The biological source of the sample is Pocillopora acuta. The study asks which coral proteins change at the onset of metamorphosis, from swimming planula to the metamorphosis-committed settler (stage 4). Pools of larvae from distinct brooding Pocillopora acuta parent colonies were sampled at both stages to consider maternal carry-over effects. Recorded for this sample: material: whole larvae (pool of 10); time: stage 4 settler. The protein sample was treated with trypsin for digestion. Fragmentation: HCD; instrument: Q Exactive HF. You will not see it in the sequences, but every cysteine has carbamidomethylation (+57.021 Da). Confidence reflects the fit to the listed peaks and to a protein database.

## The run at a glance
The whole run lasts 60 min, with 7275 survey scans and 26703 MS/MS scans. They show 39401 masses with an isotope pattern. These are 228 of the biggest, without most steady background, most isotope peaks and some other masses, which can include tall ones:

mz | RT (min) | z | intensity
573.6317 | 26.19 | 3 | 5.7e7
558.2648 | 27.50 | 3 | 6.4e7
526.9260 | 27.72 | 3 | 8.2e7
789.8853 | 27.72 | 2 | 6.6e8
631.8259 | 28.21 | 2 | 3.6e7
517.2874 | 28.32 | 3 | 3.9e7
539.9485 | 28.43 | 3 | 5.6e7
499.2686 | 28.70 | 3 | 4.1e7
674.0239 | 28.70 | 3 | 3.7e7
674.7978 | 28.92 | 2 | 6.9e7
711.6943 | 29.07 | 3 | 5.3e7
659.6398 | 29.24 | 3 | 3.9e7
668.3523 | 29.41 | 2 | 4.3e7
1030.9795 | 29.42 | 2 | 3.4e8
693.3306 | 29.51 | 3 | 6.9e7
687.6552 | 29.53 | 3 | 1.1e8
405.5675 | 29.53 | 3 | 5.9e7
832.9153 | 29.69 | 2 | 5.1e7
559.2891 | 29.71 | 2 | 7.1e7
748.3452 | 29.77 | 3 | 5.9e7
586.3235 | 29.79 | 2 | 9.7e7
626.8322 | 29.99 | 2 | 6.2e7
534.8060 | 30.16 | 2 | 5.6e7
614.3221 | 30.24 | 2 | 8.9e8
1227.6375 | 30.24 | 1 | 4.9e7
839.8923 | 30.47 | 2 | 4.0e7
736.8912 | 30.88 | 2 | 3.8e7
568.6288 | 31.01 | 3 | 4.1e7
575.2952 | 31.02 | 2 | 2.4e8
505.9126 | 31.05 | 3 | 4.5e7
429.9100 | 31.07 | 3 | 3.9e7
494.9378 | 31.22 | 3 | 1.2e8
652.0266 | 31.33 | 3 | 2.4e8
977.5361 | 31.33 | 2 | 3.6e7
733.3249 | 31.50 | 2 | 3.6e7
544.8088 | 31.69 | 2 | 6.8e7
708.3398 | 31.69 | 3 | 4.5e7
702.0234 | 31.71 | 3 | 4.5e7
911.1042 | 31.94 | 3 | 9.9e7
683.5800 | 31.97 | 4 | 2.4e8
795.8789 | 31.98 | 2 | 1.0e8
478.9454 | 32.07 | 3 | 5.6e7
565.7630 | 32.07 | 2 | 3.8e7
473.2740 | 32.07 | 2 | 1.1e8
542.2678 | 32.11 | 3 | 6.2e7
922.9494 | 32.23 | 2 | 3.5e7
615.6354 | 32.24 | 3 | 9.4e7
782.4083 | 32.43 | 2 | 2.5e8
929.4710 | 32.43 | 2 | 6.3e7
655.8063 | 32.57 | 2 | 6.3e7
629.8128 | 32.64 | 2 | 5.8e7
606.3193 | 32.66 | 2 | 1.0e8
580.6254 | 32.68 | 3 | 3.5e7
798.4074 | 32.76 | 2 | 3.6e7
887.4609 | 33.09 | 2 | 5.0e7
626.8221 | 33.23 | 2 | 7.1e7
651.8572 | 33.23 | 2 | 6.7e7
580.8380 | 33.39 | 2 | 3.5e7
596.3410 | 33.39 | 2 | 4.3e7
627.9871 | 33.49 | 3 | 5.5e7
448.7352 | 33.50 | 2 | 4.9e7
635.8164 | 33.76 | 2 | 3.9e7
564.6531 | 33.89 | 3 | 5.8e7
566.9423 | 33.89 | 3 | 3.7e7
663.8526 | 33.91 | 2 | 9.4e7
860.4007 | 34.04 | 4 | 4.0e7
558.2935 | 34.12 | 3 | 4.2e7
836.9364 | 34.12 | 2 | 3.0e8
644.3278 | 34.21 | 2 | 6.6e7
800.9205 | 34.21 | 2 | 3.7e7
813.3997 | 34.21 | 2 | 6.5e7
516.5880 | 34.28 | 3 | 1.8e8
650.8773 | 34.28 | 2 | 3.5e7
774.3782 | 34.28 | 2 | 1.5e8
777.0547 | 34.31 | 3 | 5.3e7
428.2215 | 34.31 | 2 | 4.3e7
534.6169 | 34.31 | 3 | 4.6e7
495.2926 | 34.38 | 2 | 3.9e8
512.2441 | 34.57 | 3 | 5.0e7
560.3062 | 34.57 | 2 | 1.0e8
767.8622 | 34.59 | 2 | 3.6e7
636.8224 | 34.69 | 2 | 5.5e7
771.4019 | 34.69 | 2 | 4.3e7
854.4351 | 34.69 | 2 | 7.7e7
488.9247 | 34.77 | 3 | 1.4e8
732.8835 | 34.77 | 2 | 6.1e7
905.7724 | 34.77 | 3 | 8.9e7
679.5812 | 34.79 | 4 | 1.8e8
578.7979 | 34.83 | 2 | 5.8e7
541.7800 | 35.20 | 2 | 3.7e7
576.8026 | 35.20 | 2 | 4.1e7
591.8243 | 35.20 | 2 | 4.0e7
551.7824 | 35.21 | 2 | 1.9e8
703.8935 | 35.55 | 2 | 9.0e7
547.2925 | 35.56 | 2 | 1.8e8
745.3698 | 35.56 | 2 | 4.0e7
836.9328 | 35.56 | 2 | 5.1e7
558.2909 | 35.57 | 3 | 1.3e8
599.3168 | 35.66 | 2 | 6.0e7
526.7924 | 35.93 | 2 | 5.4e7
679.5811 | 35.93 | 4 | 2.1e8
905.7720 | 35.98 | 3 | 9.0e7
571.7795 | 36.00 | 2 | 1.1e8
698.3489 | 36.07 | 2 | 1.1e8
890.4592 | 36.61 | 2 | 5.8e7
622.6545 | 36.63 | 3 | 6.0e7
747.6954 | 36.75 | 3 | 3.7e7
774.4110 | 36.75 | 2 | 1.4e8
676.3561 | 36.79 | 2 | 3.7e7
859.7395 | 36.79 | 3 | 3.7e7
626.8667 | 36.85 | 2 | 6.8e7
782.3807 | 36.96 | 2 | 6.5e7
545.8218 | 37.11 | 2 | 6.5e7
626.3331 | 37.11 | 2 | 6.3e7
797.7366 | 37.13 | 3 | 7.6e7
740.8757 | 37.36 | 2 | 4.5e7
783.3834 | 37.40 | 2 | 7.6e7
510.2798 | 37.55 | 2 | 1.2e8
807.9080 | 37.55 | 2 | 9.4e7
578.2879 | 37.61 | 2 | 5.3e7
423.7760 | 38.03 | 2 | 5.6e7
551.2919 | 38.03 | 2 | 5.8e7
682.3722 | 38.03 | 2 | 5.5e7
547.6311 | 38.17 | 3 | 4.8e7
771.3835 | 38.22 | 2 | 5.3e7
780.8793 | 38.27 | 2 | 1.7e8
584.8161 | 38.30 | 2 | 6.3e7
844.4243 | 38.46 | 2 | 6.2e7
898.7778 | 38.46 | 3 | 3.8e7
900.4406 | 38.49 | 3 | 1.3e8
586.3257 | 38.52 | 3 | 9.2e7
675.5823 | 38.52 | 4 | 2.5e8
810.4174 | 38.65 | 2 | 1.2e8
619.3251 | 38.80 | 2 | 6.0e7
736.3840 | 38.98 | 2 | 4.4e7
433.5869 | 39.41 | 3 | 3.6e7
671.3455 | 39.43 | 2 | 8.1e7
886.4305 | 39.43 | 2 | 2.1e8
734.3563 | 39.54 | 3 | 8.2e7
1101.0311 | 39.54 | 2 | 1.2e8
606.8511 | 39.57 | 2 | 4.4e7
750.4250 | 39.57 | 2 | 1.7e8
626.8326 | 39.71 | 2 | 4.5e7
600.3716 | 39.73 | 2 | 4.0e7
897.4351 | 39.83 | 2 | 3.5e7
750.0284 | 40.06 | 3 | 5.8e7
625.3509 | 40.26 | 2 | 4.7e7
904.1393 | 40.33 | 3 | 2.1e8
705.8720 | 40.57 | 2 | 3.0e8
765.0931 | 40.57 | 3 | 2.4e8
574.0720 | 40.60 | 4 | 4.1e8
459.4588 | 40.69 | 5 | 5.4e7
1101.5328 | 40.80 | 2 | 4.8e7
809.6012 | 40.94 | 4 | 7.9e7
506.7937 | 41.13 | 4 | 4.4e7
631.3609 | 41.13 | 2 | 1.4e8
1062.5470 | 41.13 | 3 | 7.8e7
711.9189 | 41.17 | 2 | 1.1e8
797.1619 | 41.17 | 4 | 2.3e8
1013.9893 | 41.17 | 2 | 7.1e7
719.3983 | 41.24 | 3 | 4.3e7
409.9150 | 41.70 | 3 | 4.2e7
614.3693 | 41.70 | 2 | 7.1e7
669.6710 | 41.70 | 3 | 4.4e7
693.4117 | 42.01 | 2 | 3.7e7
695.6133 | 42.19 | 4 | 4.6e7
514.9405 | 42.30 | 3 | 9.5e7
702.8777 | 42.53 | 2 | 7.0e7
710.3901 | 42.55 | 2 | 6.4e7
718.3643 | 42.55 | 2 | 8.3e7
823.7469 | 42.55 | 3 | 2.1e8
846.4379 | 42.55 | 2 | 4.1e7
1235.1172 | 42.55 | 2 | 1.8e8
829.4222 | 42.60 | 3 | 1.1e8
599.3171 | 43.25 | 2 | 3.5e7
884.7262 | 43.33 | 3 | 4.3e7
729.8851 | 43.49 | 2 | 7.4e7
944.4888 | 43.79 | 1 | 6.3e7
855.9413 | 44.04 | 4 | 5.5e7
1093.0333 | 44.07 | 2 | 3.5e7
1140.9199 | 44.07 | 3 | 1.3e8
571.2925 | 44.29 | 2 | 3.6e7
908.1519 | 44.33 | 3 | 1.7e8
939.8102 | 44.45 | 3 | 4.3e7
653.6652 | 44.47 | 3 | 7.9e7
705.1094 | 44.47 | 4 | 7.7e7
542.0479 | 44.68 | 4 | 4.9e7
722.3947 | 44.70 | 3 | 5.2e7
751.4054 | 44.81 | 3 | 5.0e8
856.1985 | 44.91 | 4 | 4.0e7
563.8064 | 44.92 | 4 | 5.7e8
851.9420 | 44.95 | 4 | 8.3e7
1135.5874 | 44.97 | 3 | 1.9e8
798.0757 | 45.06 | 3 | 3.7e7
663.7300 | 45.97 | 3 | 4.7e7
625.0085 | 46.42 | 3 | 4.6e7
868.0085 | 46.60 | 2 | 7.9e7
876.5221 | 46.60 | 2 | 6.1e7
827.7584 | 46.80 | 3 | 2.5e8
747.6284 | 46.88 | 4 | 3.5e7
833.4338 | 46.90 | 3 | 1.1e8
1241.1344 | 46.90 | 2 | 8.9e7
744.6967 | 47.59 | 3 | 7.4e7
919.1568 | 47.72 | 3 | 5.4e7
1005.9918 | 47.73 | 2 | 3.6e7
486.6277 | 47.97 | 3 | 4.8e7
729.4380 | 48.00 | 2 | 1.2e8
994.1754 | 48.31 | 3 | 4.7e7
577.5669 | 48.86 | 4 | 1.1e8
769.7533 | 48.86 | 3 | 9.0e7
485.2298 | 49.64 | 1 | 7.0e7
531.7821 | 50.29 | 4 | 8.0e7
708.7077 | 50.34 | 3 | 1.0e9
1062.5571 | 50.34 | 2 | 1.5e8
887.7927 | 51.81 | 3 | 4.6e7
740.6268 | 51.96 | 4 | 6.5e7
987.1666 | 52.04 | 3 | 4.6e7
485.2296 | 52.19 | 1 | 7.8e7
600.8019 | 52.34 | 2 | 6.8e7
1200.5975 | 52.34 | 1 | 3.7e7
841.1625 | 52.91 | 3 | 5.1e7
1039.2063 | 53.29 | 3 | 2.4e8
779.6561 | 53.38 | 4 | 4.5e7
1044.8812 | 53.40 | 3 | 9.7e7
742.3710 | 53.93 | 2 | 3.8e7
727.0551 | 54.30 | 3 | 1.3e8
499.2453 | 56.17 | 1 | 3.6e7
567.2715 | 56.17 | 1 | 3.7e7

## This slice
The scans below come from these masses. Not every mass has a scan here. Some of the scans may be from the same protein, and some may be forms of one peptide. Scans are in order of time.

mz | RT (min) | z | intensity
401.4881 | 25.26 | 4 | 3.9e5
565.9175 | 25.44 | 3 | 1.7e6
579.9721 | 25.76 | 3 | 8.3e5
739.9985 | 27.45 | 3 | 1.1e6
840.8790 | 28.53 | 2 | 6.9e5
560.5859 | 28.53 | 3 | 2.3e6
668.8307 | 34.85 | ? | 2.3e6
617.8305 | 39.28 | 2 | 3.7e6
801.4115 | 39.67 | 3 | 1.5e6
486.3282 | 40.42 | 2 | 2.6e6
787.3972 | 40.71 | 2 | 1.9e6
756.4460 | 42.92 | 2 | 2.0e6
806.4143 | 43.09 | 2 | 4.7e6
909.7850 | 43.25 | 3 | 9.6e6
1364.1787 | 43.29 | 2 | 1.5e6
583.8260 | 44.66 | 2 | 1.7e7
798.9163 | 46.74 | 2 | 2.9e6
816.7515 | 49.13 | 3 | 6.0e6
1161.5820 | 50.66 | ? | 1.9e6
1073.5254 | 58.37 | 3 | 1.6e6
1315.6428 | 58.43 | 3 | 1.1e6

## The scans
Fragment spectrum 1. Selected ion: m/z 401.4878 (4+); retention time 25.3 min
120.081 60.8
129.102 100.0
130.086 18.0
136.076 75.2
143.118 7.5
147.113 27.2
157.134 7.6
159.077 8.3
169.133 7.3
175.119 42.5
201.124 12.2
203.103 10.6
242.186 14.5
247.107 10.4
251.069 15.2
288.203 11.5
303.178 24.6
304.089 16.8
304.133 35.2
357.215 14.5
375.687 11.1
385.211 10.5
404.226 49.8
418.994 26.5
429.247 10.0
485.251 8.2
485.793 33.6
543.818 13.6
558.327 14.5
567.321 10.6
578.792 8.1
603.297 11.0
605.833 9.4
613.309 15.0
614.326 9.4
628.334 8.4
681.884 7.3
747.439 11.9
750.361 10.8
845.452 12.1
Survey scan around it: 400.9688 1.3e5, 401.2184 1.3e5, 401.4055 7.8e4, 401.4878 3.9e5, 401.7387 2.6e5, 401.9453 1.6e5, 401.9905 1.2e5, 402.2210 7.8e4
Top candidate: LKDLYIRPSITQR
How sure: confident
From: FACT complex subunit (pdam_00014560, A0A3M6TPQ5, Pocillopora damicornis)
Fragment annotation: 175.119 (y1), 303.178 (y2), 404.226 (y3), 429.247 (y7++), 485.793 (y8++), 567.321 (y9++), 242.186 (b2), 357.215 (b3), 543.818 (b9++), 558.327 (y9-H2O++), 136.076 (immonium Y)

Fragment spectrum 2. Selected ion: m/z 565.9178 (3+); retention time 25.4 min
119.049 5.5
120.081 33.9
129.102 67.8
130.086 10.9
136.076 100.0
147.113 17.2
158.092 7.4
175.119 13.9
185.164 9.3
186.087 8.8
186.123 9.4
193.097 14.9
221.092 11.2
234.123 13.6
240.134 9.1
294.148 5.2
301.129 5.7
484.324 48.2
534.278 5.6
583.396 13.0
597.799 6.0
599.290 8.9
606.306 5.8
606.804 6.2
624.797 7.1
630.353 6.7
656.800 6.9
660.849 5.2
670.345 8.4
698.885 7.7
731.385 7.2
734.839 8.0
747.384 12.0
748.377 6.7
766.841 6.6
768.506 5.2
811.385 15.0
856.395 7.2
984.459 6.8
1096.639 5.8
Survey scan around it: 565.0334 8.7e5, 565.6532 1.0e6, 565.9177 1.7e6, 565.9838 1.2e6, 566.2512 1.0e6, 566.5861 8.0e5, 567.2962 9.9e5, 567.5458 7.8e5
Top candidate: YGYDEEKPCIFM[Oxidation]K
How sure: confident
From: Sodium/potassium-transporting ATPase subunit beta (pdam_00001774, A0A3M6TNE4, Pocillopora damicornis)
Fragment annotation: 147.113 (y1), 294.148 (y2), 811.385 (y6), 599.290 (y9++), 656.800 (y10++), 766.841 (y12++), 221.092 (b2), 129.102 (y1-H2O), 130.086 (y1-NH3), 747.384 (y6-CH4SO), 624.797 (y10-CH4SO++), 734.839 (y12-CH4SO++), 193.097 (a2), 120.081 (immonium F), 136.076 (immonium Y)
Likely co-fragmented peptide: NALHYAADAGKVPIVR, 3+, precursor 565.65. Ions: 175.119 (y1), 186.087 (b2), 484.324 (y4), 583.396 (y5), 768.506 (y7), 856.395 (b8), 984.459 (b10)

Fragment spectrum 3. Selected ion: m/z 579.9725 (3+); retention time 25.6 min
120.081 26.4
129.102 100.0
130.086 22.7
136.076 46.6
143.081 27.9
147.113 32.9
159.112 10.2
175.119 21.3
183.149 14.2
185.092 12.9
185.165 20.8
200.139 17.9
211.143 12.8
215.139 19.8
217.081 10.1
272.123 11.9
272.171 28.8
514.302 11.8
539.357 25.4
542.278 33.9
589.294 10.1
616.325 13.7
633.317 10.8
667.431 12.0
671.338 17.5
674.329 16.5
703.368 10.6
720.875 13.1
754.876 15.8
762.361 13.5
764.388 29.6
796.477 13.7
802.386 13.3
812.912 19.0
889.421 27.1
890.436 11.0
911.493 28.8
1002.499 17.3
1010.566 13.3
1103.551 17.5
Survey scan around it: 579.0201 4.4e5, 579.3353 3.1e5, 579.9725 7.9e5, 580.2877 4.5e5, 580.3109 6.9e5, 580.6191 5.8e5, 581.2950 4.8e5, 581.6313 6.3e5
Top candidate: LPSVDSEVDEGRPPIK
How sure: confident
From: MHD domain-containing protein (pdam_00013177, A0A3M6ULA4, Pocillopora damicornis)
Fragment annotation: 147.113 (y1), 667.431 (y6), 796.477 (y7), 911.493 (y8), 1010.566 (y9), 671.338 (y12++), 720.875 (y13++), 764.388 (y14++), 812.912 (y15++), 542.278 (y15+++), 211.143 (b2), 129.102 (y1-H2O), 130.086 (y1-NH3), 183.149 (a2)

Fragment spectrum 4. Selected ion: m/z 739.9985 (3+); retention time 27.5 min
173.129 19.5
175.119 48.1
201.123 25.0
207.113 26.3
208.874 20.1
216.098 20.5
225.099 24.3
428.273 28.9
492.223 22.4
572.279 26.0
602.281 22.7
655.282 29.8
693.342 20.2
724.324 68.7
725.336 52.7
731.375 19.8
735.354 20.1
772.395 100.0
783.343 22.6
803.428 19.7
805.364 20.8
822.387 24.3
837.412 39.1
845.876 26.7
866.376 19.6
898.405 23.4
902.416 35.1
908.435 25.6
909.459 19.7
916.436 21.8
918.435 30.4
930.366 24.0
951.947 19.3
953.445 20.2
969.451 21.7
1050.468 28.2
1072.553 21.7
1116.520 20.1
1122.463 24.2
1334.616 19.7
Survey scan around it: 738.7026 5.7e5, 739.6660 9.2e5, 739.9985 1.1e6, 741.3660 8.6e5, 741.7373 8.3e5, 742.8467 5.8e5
Top candidate: SHELEGALASGSFM[Oxidation]QYCNAK selected as M+2
How sure: fairly confident
From: Protein transport protein Sec31A (PMEA_00034906, A0AAU9W859, Pocillopora meandrina)
Fragment annotation: 492.223 (y4), 655.282 (y5), 783.343 (y6), 930.366 (y7), 225.099 (b2), 724.324 (b7), 837.412 (b8), 908.435 (b9), 201.123 (y2-NH3), 866.376 (y16-H2O++), 216.098 (int ASG)

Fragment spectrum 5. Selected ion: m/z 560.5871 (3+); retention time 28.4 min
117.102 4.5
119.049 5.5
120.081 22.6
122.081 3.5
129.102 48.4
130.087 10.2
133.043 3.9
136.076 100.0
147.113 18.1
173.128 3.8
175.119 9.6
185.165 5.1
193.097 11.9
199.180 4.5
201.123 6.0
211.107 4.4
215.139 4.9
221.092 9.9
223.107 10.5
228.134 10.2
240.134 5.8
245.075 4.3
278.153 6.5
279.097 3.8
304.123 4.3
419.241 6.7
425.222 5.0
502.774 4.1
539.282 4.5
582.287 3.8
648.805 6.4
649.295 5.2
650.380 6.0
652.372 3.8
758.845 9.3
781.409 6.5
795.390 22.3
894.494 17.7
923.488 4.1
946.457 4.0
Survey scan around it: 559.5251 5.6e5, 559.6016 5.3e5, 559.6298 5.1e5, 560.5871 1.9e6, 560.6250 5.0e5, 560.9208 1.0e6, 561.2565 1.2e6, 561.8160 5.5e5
Against scan 2, this peptide measures about 15.99 Da lighter. The peaks in common include scan 2's b2 and y1. Shifted by that mass, divided by the ion's charge: that scan's y2 to 278.153, y6 to 795.390, y10++ to 648.805, y12++ to 758.845.
Top candidate: YGYDEEKPCIFMK
How sure: confident
From: Sodium/potassium-transporting ATPase subunit beta (pdam_00001774, A0A3M6TNE4, Pocillopora damicornis)
Fragment annotation: 147.113 (y1), 278.153 (y2), 425.222 (y3), 795.390 (y6), 923.488 (y7), 648.805 (y10++), 758.845 (y12++), 221.092 (b2), 129.102 (y1-H2O), 130.087 (y1-NH3), 582.287 (y9-H2O++), 193.097 (a2), 245.075 (int DE), 279.097 (int YD), 120.081 (immonium F), 133.043 (immonium C(cam)), 136.076 (immonium Y)

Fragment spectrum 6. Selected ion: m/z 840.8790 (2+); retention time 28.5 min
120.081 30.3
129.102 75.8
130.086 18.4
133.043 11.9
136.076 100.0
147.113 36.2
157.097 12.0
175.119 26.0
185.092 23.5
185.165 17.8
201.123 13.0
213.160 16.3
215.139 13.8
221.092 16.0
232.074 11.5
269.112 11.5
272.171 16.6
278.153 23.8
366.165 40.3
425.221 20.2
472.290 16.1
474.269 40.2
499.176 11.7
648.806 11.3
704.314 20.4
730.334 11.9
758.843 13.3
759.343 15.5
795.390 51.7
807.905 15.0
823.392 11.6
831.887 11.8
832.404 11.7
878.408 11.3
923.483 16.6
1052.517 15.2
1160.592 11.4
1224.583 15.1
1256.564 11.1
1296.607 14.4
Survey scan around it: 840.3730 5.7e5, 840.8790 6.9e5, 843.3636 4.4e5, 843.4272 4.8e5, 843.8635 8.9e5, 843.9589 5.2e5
Top candidate: YGYDEEKPCIFMK selected as M+1
How sure: confident
From: Sodium/potassium-transporting ATPase subunit beta (pdam_00001774, A0A3M6TNE4, Pocillopora damicornis)
Fragment annotation: 147.113 (y1), 278.153 (y2), 425.221 (y3), 795.390 (y6), 923.483 (y7), 1052.517 (y8), 1296.607 (y10), 648.806 (y10++), 730.334 (y11++), 758.843 (y12++), 221.092 (b2), 129.102 (y1-H2O), 130.086 (y1-NH3), 120.081 (immonium F), 133.043 (immonium C(cam)), 136.076 (immonium Y), 759.343 (y12++ 13C)

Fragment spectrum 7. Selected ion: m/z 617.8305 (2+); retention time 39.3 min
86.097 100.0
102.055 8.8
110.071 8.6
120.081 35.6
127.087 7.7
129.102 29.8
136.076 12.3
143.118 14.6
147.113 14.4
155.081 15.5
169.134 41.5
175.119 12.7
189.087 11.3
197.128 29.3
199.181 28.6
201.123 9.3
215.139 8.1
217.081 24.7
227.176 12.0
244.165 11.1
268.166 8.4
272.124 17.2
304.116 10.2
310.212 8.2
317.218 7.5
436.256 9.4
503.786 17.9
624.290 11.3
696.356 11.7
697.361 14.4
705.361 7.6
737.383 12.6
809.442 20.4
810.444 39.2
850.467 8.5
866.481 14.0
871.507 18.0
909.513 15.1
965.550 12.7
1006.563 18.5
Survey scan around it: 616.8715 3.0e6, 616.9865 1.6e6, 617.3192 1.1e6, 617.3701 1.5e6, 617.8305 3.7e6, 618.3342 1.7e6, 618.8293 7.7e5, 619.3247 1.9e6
Top candidate: SEFPMILVGNK
How sure: fairly confident
From: Small monomeric GTPase (pdam_00006645, A0A3M6TKM7, Pocillopora damicornis)
Fragment annotation: 147.113 (y1), 871.507 (y8), 436.256 (y8++), 217.081 (b2), 129.102 (y1-H2O), 189.087 (a2), 86.097 (immonium L/I), 102.055 (immonium E), 120.081 (immonium F)

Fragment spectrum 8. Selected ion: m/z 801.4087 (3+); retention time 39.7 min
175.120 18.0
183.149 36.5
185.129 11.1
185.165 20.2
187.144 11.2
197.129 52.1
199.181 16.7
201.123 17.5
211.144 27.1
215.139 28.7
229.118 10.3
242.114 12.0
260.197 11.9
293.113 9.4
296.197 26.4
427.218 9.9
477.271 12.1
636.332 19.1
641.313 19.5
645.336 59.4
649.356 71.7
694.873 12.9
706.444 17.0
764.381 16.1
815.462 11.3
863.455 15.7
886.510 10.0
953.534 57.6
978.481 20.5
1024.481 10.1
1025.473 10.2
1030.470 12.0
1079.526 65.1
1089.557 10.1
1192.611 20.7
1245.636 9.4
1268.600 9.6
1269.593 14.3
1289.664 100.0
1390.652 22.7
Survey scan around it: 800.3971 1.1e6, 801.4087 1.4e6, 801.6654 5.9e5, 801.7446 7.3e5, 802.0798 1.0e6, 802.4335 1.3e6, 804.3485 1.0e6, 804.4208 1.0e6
Top candidate: no peptide assigned

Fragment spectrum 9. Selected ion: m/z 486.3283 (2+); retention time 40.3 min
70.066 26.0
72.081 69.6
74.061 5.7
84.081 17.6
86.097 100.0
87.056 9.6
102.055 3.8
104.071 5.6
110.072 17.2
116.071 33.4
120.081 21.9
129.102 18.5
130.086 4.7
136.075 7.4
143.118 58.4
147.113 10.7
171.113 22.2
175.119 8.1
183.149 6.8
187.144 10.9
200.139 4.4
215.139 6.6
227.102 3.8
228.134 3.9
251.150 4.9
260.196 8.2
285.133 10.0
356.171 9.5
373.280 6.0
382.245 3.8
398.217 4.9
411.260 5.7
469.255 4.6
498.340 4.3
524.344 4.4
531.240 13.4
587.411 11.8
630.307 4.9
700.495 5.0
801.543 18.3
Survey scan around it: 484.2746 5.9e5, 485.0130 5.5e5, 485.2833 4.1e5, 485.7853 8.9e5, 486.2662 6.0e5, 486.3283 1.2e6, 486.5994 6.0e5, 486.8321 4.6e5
Top candidate: AVTLTILLK
How sure: confident
From: Ubiquitin-like domain-containing protein (pdam_00016307, A0A3M6U4B5, Pocillopora damicornis)
Fragment annotation: 147.113 (y1), 260.196 (y2), 373.280 (y3), 587.411 (y5), 700.495 (y6), 801.543 (y7), 171.113 (b2), 129.102 (y1-H2O), 130.086 (y1-NH3), 143.118 (a2), 187.144 (int TL-CO), 215.139 (int TL), 72.081 (immonium V), 74.061 (immonium T), 84.081 (immonium K-NH3), 86.097 (immonium L/I)

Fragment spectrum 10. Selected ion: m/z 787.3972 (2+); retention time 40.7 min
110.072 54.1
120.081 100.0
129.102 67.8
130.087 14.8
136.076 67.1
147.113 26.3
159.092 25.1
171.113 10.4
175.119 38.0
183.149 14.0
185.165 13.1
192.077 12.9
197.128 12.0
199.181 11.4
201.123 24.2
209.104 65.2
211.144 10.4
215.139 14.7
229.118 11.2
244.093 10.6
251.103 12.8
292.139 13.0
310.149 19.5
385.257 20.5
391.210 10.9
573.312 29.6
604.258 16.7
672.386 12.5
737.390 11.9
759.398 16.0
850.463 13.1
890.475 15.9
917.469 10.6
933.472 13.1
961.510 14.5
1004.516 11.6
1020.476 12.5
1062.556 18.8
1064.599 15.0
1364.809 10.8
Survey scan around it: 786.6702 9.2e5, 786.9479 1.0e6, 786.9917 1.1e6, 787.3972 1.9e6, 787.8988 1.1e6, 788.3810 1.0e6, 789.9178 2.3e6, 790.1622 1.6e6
Top candidate: ESFFTATQFEPLR selected as M+1
How sure: leaning
Runners-up: LTEPESSYLHLER, doubtful
The evidence is split between these peptides.
From: Aminopeptidase (pdam_00010542, A0A3M6V5E0, Pocillopora damicornis), if the peptide is right
Fragment annotation for the first candidate: 175.119 (y1), 385.257 (y3), 890.475 (y7), 961.510 (y8), 1062.556 (y9), 120.081 (immonium F)

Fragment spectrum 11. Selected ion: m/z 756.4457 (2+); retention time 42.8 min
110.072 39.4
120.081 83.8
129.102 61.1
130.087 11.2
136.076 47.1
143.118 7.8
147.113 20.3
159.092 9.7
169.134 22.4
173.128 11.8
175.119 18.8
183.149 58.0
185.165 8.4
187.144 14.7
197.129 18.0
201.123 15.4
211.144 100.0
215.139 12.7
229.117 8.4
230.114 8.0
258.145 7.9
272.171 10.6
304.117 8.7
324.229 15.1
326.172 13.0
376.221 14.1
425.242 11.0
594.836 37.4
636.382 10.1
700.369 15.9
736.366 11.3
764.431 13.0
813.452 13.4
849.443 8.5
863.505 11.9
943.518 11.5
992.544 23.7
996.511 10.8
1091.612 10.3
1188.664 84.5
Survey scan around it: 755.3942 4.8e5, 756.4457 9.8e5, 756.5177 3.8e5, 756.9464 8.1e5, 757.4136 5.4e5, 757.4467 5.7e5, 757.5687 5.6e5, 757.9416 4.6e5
Top candidate: IPIPVEVQFITQK
How sure: confident
From: PKD/REJ-like domain-containing protein (pdam_00019225, A0A3M6T5J2, Pocillopora damicornis)
Fragment annotation: 147.113 (y1), 376.221 (y3), 764.431 (y6), 863.505 (y7), 992.544 (y8), 1091.612 (y9), 1188.664 (y10), 594.836 (y10++), 211.144 (b2), 324.229 (b3), 129.102 (y1-H2O), 130.087 (y1-NH3), 258.145 (y2-NH3), 183.149 (a2), 169.134 (int PV-CO), 187.144 (int IT-CO), 197.129 (int PV), 201.123 (int VE-CO), 215.139 (int IT), 229.117 (int VE), 230.114 (int TQ), 326.172 (int PVE), 425.242 (int PVEV), 700.369 (int PVEVQF), 120.081 (immonium F)

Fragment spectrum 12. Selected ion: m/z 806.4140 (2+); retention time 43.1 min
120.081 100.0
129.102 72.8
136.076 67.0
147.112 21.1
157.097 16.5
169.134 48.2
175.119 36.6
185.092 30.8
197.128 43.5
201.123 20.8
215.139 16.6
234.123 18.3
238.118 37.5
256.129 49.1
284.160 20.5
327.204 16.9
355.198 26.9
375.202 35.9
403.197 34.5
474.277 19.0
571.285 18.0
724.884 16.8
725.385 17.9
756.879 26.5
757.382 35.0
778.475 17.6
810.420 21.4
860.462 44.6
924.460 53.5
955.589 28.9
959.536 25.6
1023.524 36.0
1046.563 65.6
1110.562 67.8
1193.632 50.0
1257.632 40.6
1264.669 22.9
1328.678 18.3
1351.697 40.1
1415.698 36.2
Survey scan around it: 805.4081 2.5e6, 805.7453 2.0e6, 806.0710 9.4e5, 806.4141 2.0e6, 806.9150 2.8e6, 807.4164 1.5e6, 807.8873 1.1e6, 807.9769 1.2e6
Top candidate: VPSAFSVNFEM[Oxidation]VLR
How sure: confident
From: LolA-like domain-containing protein (pdam_00001111, A0A3M6V2C9, Pocillopora damicornis)
Fragment annotation: 175.119 (y1), 810.420 (y6), 924.460 (y7), 1023.524 (y8), 1110.562 (y9), 1257.632 (y10), 1328.678 (y11), 1415.698 (y12), 756.879 (y13++), 197.128 (b2), 284.160 (b3), 355.198 (b4), 860.462 (y7-CH4SO), 959.536 (y8-CH4SO), 1046.563 (y9-CH4SO), 1193.632 (y10-CH4SO), 1264.669 (y11-CH4SO), 1351.697 (y12-CH4SO), 724.884 (y13-CH4SO++), 571.285 (b6-H2O), 169.134 (a2), 327.204 (a4), 157.097 (int PS-CO), 185.092 (int PS), 238.118 (int PSA-H2O), 256.129 (int PSA), 403.197 (int PSAF), 120.081 (immonium F), 725.385 (y13-CH4SO++ 13C), 757.382 (y13++ 13C)

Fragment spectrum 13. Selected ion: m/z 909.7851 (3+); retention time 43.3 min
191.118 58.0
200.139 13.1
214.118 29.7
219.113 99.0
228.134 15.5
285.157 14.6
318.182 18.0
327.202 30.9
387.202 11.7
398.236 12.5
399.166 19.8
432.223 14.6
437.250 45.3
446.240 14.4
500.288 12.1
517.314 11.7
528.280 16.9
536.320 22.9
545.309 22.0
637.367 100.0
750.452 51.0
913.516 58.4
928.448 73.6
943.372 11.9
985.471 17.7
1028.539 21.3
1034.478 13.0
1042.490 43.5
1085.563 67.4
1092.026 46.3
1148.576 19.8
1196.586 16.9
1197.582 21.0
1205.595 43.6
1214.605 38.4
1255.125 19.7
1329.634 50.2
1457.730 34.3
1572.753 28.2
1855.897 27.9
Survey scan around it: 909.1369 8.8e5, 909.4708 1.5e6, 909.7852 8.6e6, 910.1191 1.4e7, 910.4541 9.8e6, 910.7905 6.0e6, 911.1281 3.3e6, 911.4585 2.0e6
Top candidate: FAVNLVNNPWDKDEGDYITVYVR
How sure: confident
From: PKD/REJ-like domain-containing protein (pdam_00019225, A0A3M6T5J2, Pocillopora damicornis)
Fragment annotation: 437.250 (y3), 536.320 (y4), 637.367 (y5), 750.452 (y6), 913.516 (y7), 1028.539 (y8), 1085.563 (y9), 1214.605 (y10), 1329.634 (y11), 1457.730 (y12), 1572.753 (y13), 1855.897 (y15), 928.448 (y15++), 985.471 (y16++), 1042.490 (y17++), 1092.026 (y18++), 1148.576 (y19++), 1205.595 (y20++), 1255.125 (y21++), 219.113 (b2), 318.182 (b3), 432.223 (b4), 545.309 (b5), 1196.586 (y10-H2O), 1197.582 (y10-NH3), 528.280 (b5-NH3), 191.118 (a2), 517.314 (a5), 200.139 (int NL-CO), 214.118 (int VN), 228.134 (int NL), 285.157 (int AVN), 327.202 (int VNL), 399.166 (int PWD)

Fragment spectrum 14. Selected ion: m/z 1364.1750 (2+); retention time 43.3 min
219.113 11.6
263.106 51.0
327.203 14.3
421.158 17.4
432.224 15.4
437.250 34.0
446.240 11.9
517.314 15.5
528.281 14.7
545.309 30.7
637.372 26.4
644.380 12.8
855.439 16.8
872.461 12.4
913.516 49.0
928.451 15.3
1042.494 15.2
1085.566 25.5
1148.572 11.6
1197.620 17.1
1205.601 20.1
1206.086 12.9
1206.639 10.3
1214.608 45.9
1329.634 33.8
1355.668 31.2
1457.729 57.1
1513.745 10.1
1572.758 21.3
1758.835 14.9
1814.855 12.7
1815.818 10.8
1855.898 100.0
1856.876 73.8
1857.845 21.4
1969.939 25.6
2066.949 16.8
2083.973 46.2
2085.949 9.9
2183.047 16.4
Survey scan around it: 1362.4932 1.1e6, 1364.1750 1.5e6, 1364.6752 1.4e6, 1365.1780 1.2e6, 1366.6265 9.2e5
Same neutral mass as scan 13, in a different charge state and at about the same time. Recurring here: scan 13's y11, y12, y13, y15, y15++, y17++, y19++ and y20++.
Top candidate: FAVNLVNNPWDKDEGDYITVYVR
How sure: confident
From: PKD/REJ-like domain-containing protein (pdam_00019225, A0A3M6T5J2, Pocillopora damicornis)
Fragment annotation: 437.250 (y3), 637.372 (y5), 913.516 (y7), 1085.566 (y9), 1214.608 (y10), 1329.634 (y11), 1457.729 (y12), 1572.758 (y13), 1758.835 (y14), 1855.898 (y15), 928.451 (y15++), 1969.939 (y16), 2083.973 (y17), 1042.494 (y17++), 2183.047 (y18), 1148.572 (y19++), 1205.601 (y20++), 219.113 (b2), 432.224 (b4), 545.309 (b5), 644.380 (b6), 872.461 (b8), 1513.745 (b13), 1814.855 (b16), 2066.949 (y17-NH3), 528.281 (b5-NH3), 855.439 (b8-NH3), 517.314 (a5), 1355.668 (p-NH3++), 327.203 (int VNL)

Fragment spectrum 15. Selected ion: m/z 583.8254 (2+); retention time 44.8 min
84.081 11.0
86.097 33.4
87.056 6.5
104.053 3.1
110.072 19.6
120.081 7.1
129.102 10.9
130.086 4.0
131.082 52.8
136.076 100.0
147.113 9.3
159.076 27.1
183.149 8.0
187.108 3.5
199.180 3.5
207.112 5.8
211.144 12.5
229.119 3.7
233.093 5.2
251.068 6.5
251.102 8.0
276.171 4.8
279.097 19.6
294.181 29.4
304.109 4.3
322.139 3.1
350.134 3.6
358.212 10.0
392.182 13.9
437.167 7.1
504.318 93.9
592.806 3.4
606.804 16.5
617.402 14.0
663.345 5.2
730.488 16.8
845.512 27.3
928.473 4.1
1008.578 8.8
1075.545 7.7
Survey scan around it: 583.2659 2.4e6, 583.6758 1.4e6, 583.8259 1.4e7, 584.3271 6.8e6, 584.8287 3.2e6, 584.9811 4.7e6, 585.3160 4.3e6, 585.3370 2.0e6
Top candidate: SAYDLIPIFK
How sure: confident
From: PKD/REJ-like domain-containing protein (pdam_00019225, A0A3M6T5J2, Pocillopora damicornis)
Fragment annotation: 147.113 (y1), 294.181 (y2), 504.318 (y4), 617.402 (y5), 730.488 (y6), 845.512 (y7), 1008.578 (y8), 159.076 (b2), 322.139 (b3), 437.167 (b4), 129.102 (y1-H2O), 130.086 (y1-NH3), 276.171 (y2-H2O), 131.082 (a2), 183.149 (int IP-CO), 211.144 (int IP), 229.119 (int DL), 251.102 (int YD-CO), 279.097 (int YD), 350.134 (int AYD), 358.212 (int PIF), 392.182 (int YDL), 84.081 (immonium K-NH3), 86.097 (immonium L/I), 120.081 (immonium F), 136.076 (immonium Y)

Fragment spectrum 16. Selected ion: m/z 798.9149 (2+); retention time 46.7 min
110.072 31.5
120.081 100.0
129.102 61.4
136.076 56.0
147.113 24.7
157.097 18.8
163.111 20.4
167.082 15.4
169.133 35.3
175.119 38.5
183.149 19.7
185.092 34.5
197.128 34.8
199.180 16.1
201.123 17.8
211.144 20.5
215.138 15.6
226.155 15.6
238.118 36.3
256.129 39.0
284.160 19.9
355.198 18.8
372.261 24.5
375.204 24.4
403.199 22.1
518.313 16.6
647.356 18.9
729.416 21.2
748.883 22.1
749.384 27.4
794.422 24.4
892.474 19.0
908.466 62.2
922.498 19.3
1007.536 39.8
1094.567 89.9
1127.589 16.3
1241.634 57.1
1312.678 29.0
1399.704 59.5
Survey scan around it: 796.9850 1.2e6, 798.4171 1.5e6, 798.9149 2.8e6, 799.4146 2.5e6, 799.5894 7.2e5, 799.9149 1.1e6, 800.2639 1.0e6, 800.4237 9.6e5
Top candidate: VPSAFSVNFEMVLR selected as M+1
How sure: confident
From: LolA-like domain-containing protein (pdam_00001111, A0A3M6V2C9, Pocillopora damicornis)
Fragment annotation: 175.119 (y1), 518.313 (y4), 647.356 (y5), 794.422 (y6), 908.466 (y7), 1007.536 (y8), 1094.567 (y9), 1241.634 (y10), 1312.678 (y11), 1399.704 (y12), 748.883 (y13++), 197.128 (b2), 284.160 (b3), 355.198 (b4), 169.133 (a2), 157.097 (int PS-CO), 167.082 (int PS-H2O), 185.092 (int PS), 238.118 (int PSA-H2O), 256.129 (int PSA), 403.199 (int PSAF), 120.081 (immonium F), 749.384 (y13++ 13C)

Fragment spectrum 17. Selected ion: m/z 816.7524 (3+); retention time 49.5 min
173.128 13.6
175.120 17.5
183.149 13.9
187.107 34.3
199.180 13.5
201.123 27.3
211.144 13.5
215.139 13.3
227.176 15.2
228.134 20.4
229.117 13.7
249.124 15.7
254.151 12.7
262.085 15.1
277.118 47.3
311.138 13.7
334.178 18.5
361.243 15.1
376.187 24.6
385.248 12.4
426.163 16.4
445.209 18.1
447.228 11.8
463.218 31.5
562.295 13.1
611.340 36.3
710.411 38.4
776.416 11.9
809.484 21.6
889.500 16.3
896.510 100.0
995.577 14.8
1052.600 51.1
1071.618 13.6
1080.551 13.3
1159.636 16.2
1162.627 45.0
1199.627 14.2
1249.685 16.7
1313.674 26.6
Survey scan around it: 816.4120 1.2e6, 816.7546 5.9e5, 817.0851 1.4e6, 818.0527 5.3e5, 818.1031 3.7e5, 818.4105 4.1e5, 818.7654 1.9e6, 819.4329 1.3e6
Top candidate: no peptide assigned
Some peaks fit a peptide that may have been co-isolated: SVFEVASSDLVNM[Oxidation]GVSVVSYTIK, 3+, precursor 816.42. Ions: 187.107 (b2), 334.178 (b3), 361.243 (y3), 463.218 (b4), 611.340 (y5), 710.411 (y6), 896.510 (y8), 995.577 (y9), 1052.600 (y10), 1199.627 (y11), 1313.674 (y12)

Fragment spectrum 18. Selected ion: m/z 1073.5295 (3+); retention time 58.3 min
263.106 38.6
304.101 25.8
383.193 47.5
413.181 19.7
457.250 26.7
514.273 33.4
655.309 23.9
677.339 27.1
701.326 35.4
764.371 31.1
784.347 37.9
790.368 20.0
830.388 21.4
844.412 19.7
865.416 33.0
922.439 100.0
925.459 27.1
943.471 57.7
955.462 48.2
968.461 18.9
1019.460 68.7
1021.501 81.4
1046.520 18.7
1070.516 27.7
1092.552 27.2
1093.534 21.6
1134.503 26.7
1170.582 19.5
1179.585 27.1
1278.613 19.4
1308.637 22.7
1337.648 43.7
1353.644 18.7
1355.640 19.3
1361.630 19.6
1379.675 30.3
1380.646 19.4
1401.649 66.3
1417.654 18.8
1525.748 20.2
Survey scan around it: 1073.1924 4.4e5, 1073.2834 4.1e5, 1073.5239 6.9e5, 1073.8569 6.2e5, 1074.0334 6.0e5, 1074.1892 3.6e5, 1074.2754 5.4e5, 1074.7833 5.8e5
Top candidate: ILSDASQEVPEWLEEIAESAVGTSYGPAGGR
How sure: fairly confident
From: RNA helicase (pdam_00012517, A0A3M6UXQ2, Pocillopora damicornis)
Fragment annotation: 457.250 (y5), 514.273 (y6), 677.339 (y7), 764.371 (y8), 865.416 (y9), 922.439 (y10), 1021.501 (y11), 1092.552 (y12), 1179.585 (y13), 1308.637 (y14), 1379.675 (y15), 844.412 (b8), 943.471 (b9), 1355.640 (b12), 1361.630 (y15-H2O), 925.459 (b9-H2O), 1337.648 (b12-H2O), 413.181 (int PEW), 655.309 (int PEWLE)

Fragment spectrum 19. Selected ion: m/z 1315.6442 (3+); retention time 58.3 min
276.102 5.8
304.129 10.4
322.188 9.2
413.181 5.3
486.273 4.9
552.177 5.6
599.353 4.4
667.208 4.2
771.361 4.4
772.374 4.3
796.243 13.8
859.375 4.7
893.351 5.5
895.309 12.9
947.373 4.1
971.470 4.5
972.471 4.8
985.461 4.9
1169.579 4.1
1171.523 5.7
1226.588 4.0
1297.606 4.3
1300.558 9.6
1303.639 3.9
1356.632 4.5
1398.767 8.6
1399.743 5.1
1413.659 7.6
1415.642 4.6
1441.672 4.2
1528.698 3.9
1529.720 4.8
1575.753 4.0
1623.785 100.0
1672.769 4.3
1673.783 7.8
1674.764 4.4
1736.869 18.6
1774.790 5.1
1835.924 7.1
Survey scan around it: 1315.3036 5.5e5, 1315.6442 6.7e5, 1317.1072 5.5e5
Top candidate: LPFQIPTDDDTDGLITQALLTGN[Deamidated]FEAAVDVCLHADR selected as M+2
How sure: doubtful
Runners-up: LPFQIPTDDDTDGLITQALLTGNFEAAVDVCLHADR selected as M+3, doubtful; LPFQIPTDDDTDGLITQ[Deamidated]ALLTGNFEAAVDVCLHADR selected as M+2, doubtful
Deamidation and a 13C precursor both add about 1 Da.
From: Protein transport protein Sec31A (PMEA_00034906, A0AAU9W859, Pocillopora meandrina), if the peptide is right
Fragment annotation for the first candidate: 771.361 (y6), 985.461 (y8), 1226.588 (y11), 1674.764 (y15), 1672.769 (y31++), 486.273 (b4), 599.353 (b5), 1415.642 (b13), 1528.698 (b14), 1623.785 (b15-H2O), 322.188 (int LHA)

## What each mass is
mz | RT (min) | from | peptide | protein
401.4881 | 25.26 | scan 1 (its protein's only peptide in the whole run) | LKDLYIRPSITQR | FACT complex subunit (A0A3M6TPQ5) (rests on one peptide)
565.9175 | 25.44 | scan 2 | YGYDEEKPCIFM[Oxidation]K | Sodium/potassium-transporting ATPase subunit beta (A0A3M6TNE4)
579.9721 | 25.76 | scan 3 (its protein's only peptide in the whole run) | LPSVDSEVDEGRPPIK | MHD domain-containing protein (A0A3M6ULA4) (rests on one peptide)
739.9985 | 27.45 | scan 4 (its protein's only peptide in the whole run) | SHELEGALASGSFM[Oxidation]QYCNAK selected as M+2 | Protein transport protein Sec31A (A0AAU9W859) (rests on one peptide)
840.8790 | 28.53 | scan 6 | YGYDEEKPCIFMK selected as M+1 | Sodium/potassium-transporting ATPase subunit beta (A0A3M6TNE4)
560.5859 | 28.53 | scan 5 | YGYDEEKPCIFMK | Sodium/potassium-transporting ATPase subunit beta (A0A3M6TNE4)
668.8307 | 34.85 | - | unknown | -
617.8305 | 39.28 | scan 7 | SEFPMILVGNK | Small monomeric GTPase (A0A3M6TKM7)
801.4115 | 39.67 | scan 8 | unknown | -
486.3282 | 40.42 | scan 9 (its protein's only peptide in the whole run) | AVTLTILLK | Ubiquitin-like domain-containing protein (A0A3M6U4B5) (rests on one peptide)
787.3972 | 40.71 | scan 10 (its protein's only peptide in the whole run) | ESFFTATQFEPLR selected as M+1 (uncertain) | Aminopeptidase (A0A3M6V5E0), if the peptide is right (rests on one peptide)
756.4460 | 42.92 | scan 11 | IPIPVEVQFITQK | PKD/REJ-like domain-containing protein (A0A3M6T5J2)
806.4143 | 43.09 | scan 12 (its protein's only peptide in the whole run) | VPSAFSVNFEM[Oxidation]VLR | LolA-like domain-containing protein (A0A3M6V2C9) (rests on one peptide)
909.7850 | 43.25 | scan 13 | FAVNLVNNPWDKDEGDYITVYVR | PKD/REJ-like domain-containing protein (A0A3M6T5J2)
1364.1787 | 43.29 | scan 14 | FAVNLVNNPWDKDEGDYITVYVR | PKD/REJ-like domain-containing protein (A0A3M6T5J2)
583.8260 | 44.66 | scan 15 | SAYDLIPIFK | PKD/REJ-like domain-containing protein (A0A3M6T5J2)
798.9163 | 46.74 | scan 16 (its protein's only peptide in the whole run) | VPSAFSVNFEMVLR selected as M+1 | LolA-like domain-containing protein (A0A3M6V2C9) (rests on one peptide)
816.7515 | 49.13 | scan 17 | unknown | -
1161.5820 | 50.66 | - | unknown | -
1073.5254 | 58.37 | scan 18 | ILSDASQEVPEWLEEIAESAVGTSYGPAGGR | RNA helicase (A0A3M6UXQ2)
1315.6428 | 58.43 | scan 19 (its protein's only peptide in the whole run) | LPFQIPTDDDTDGLITQALLTGN[Deamidated]FEAAVDVCLHADR selected as M+2 (only a guess) | Protein transport protein Sec31A (A0AAU9W859), if the peptide is right (rests on one peptide)

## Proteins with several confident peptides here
- Scans 11, 13, 14 and 15: 3 peptides of PKD/REJ-like domain-containing protein (pdam_00019225, A0A3M6T5J2, Pocillopora damicornis). These scans cover residues 620-632, 661-683 and 770-779 of its 894 residues.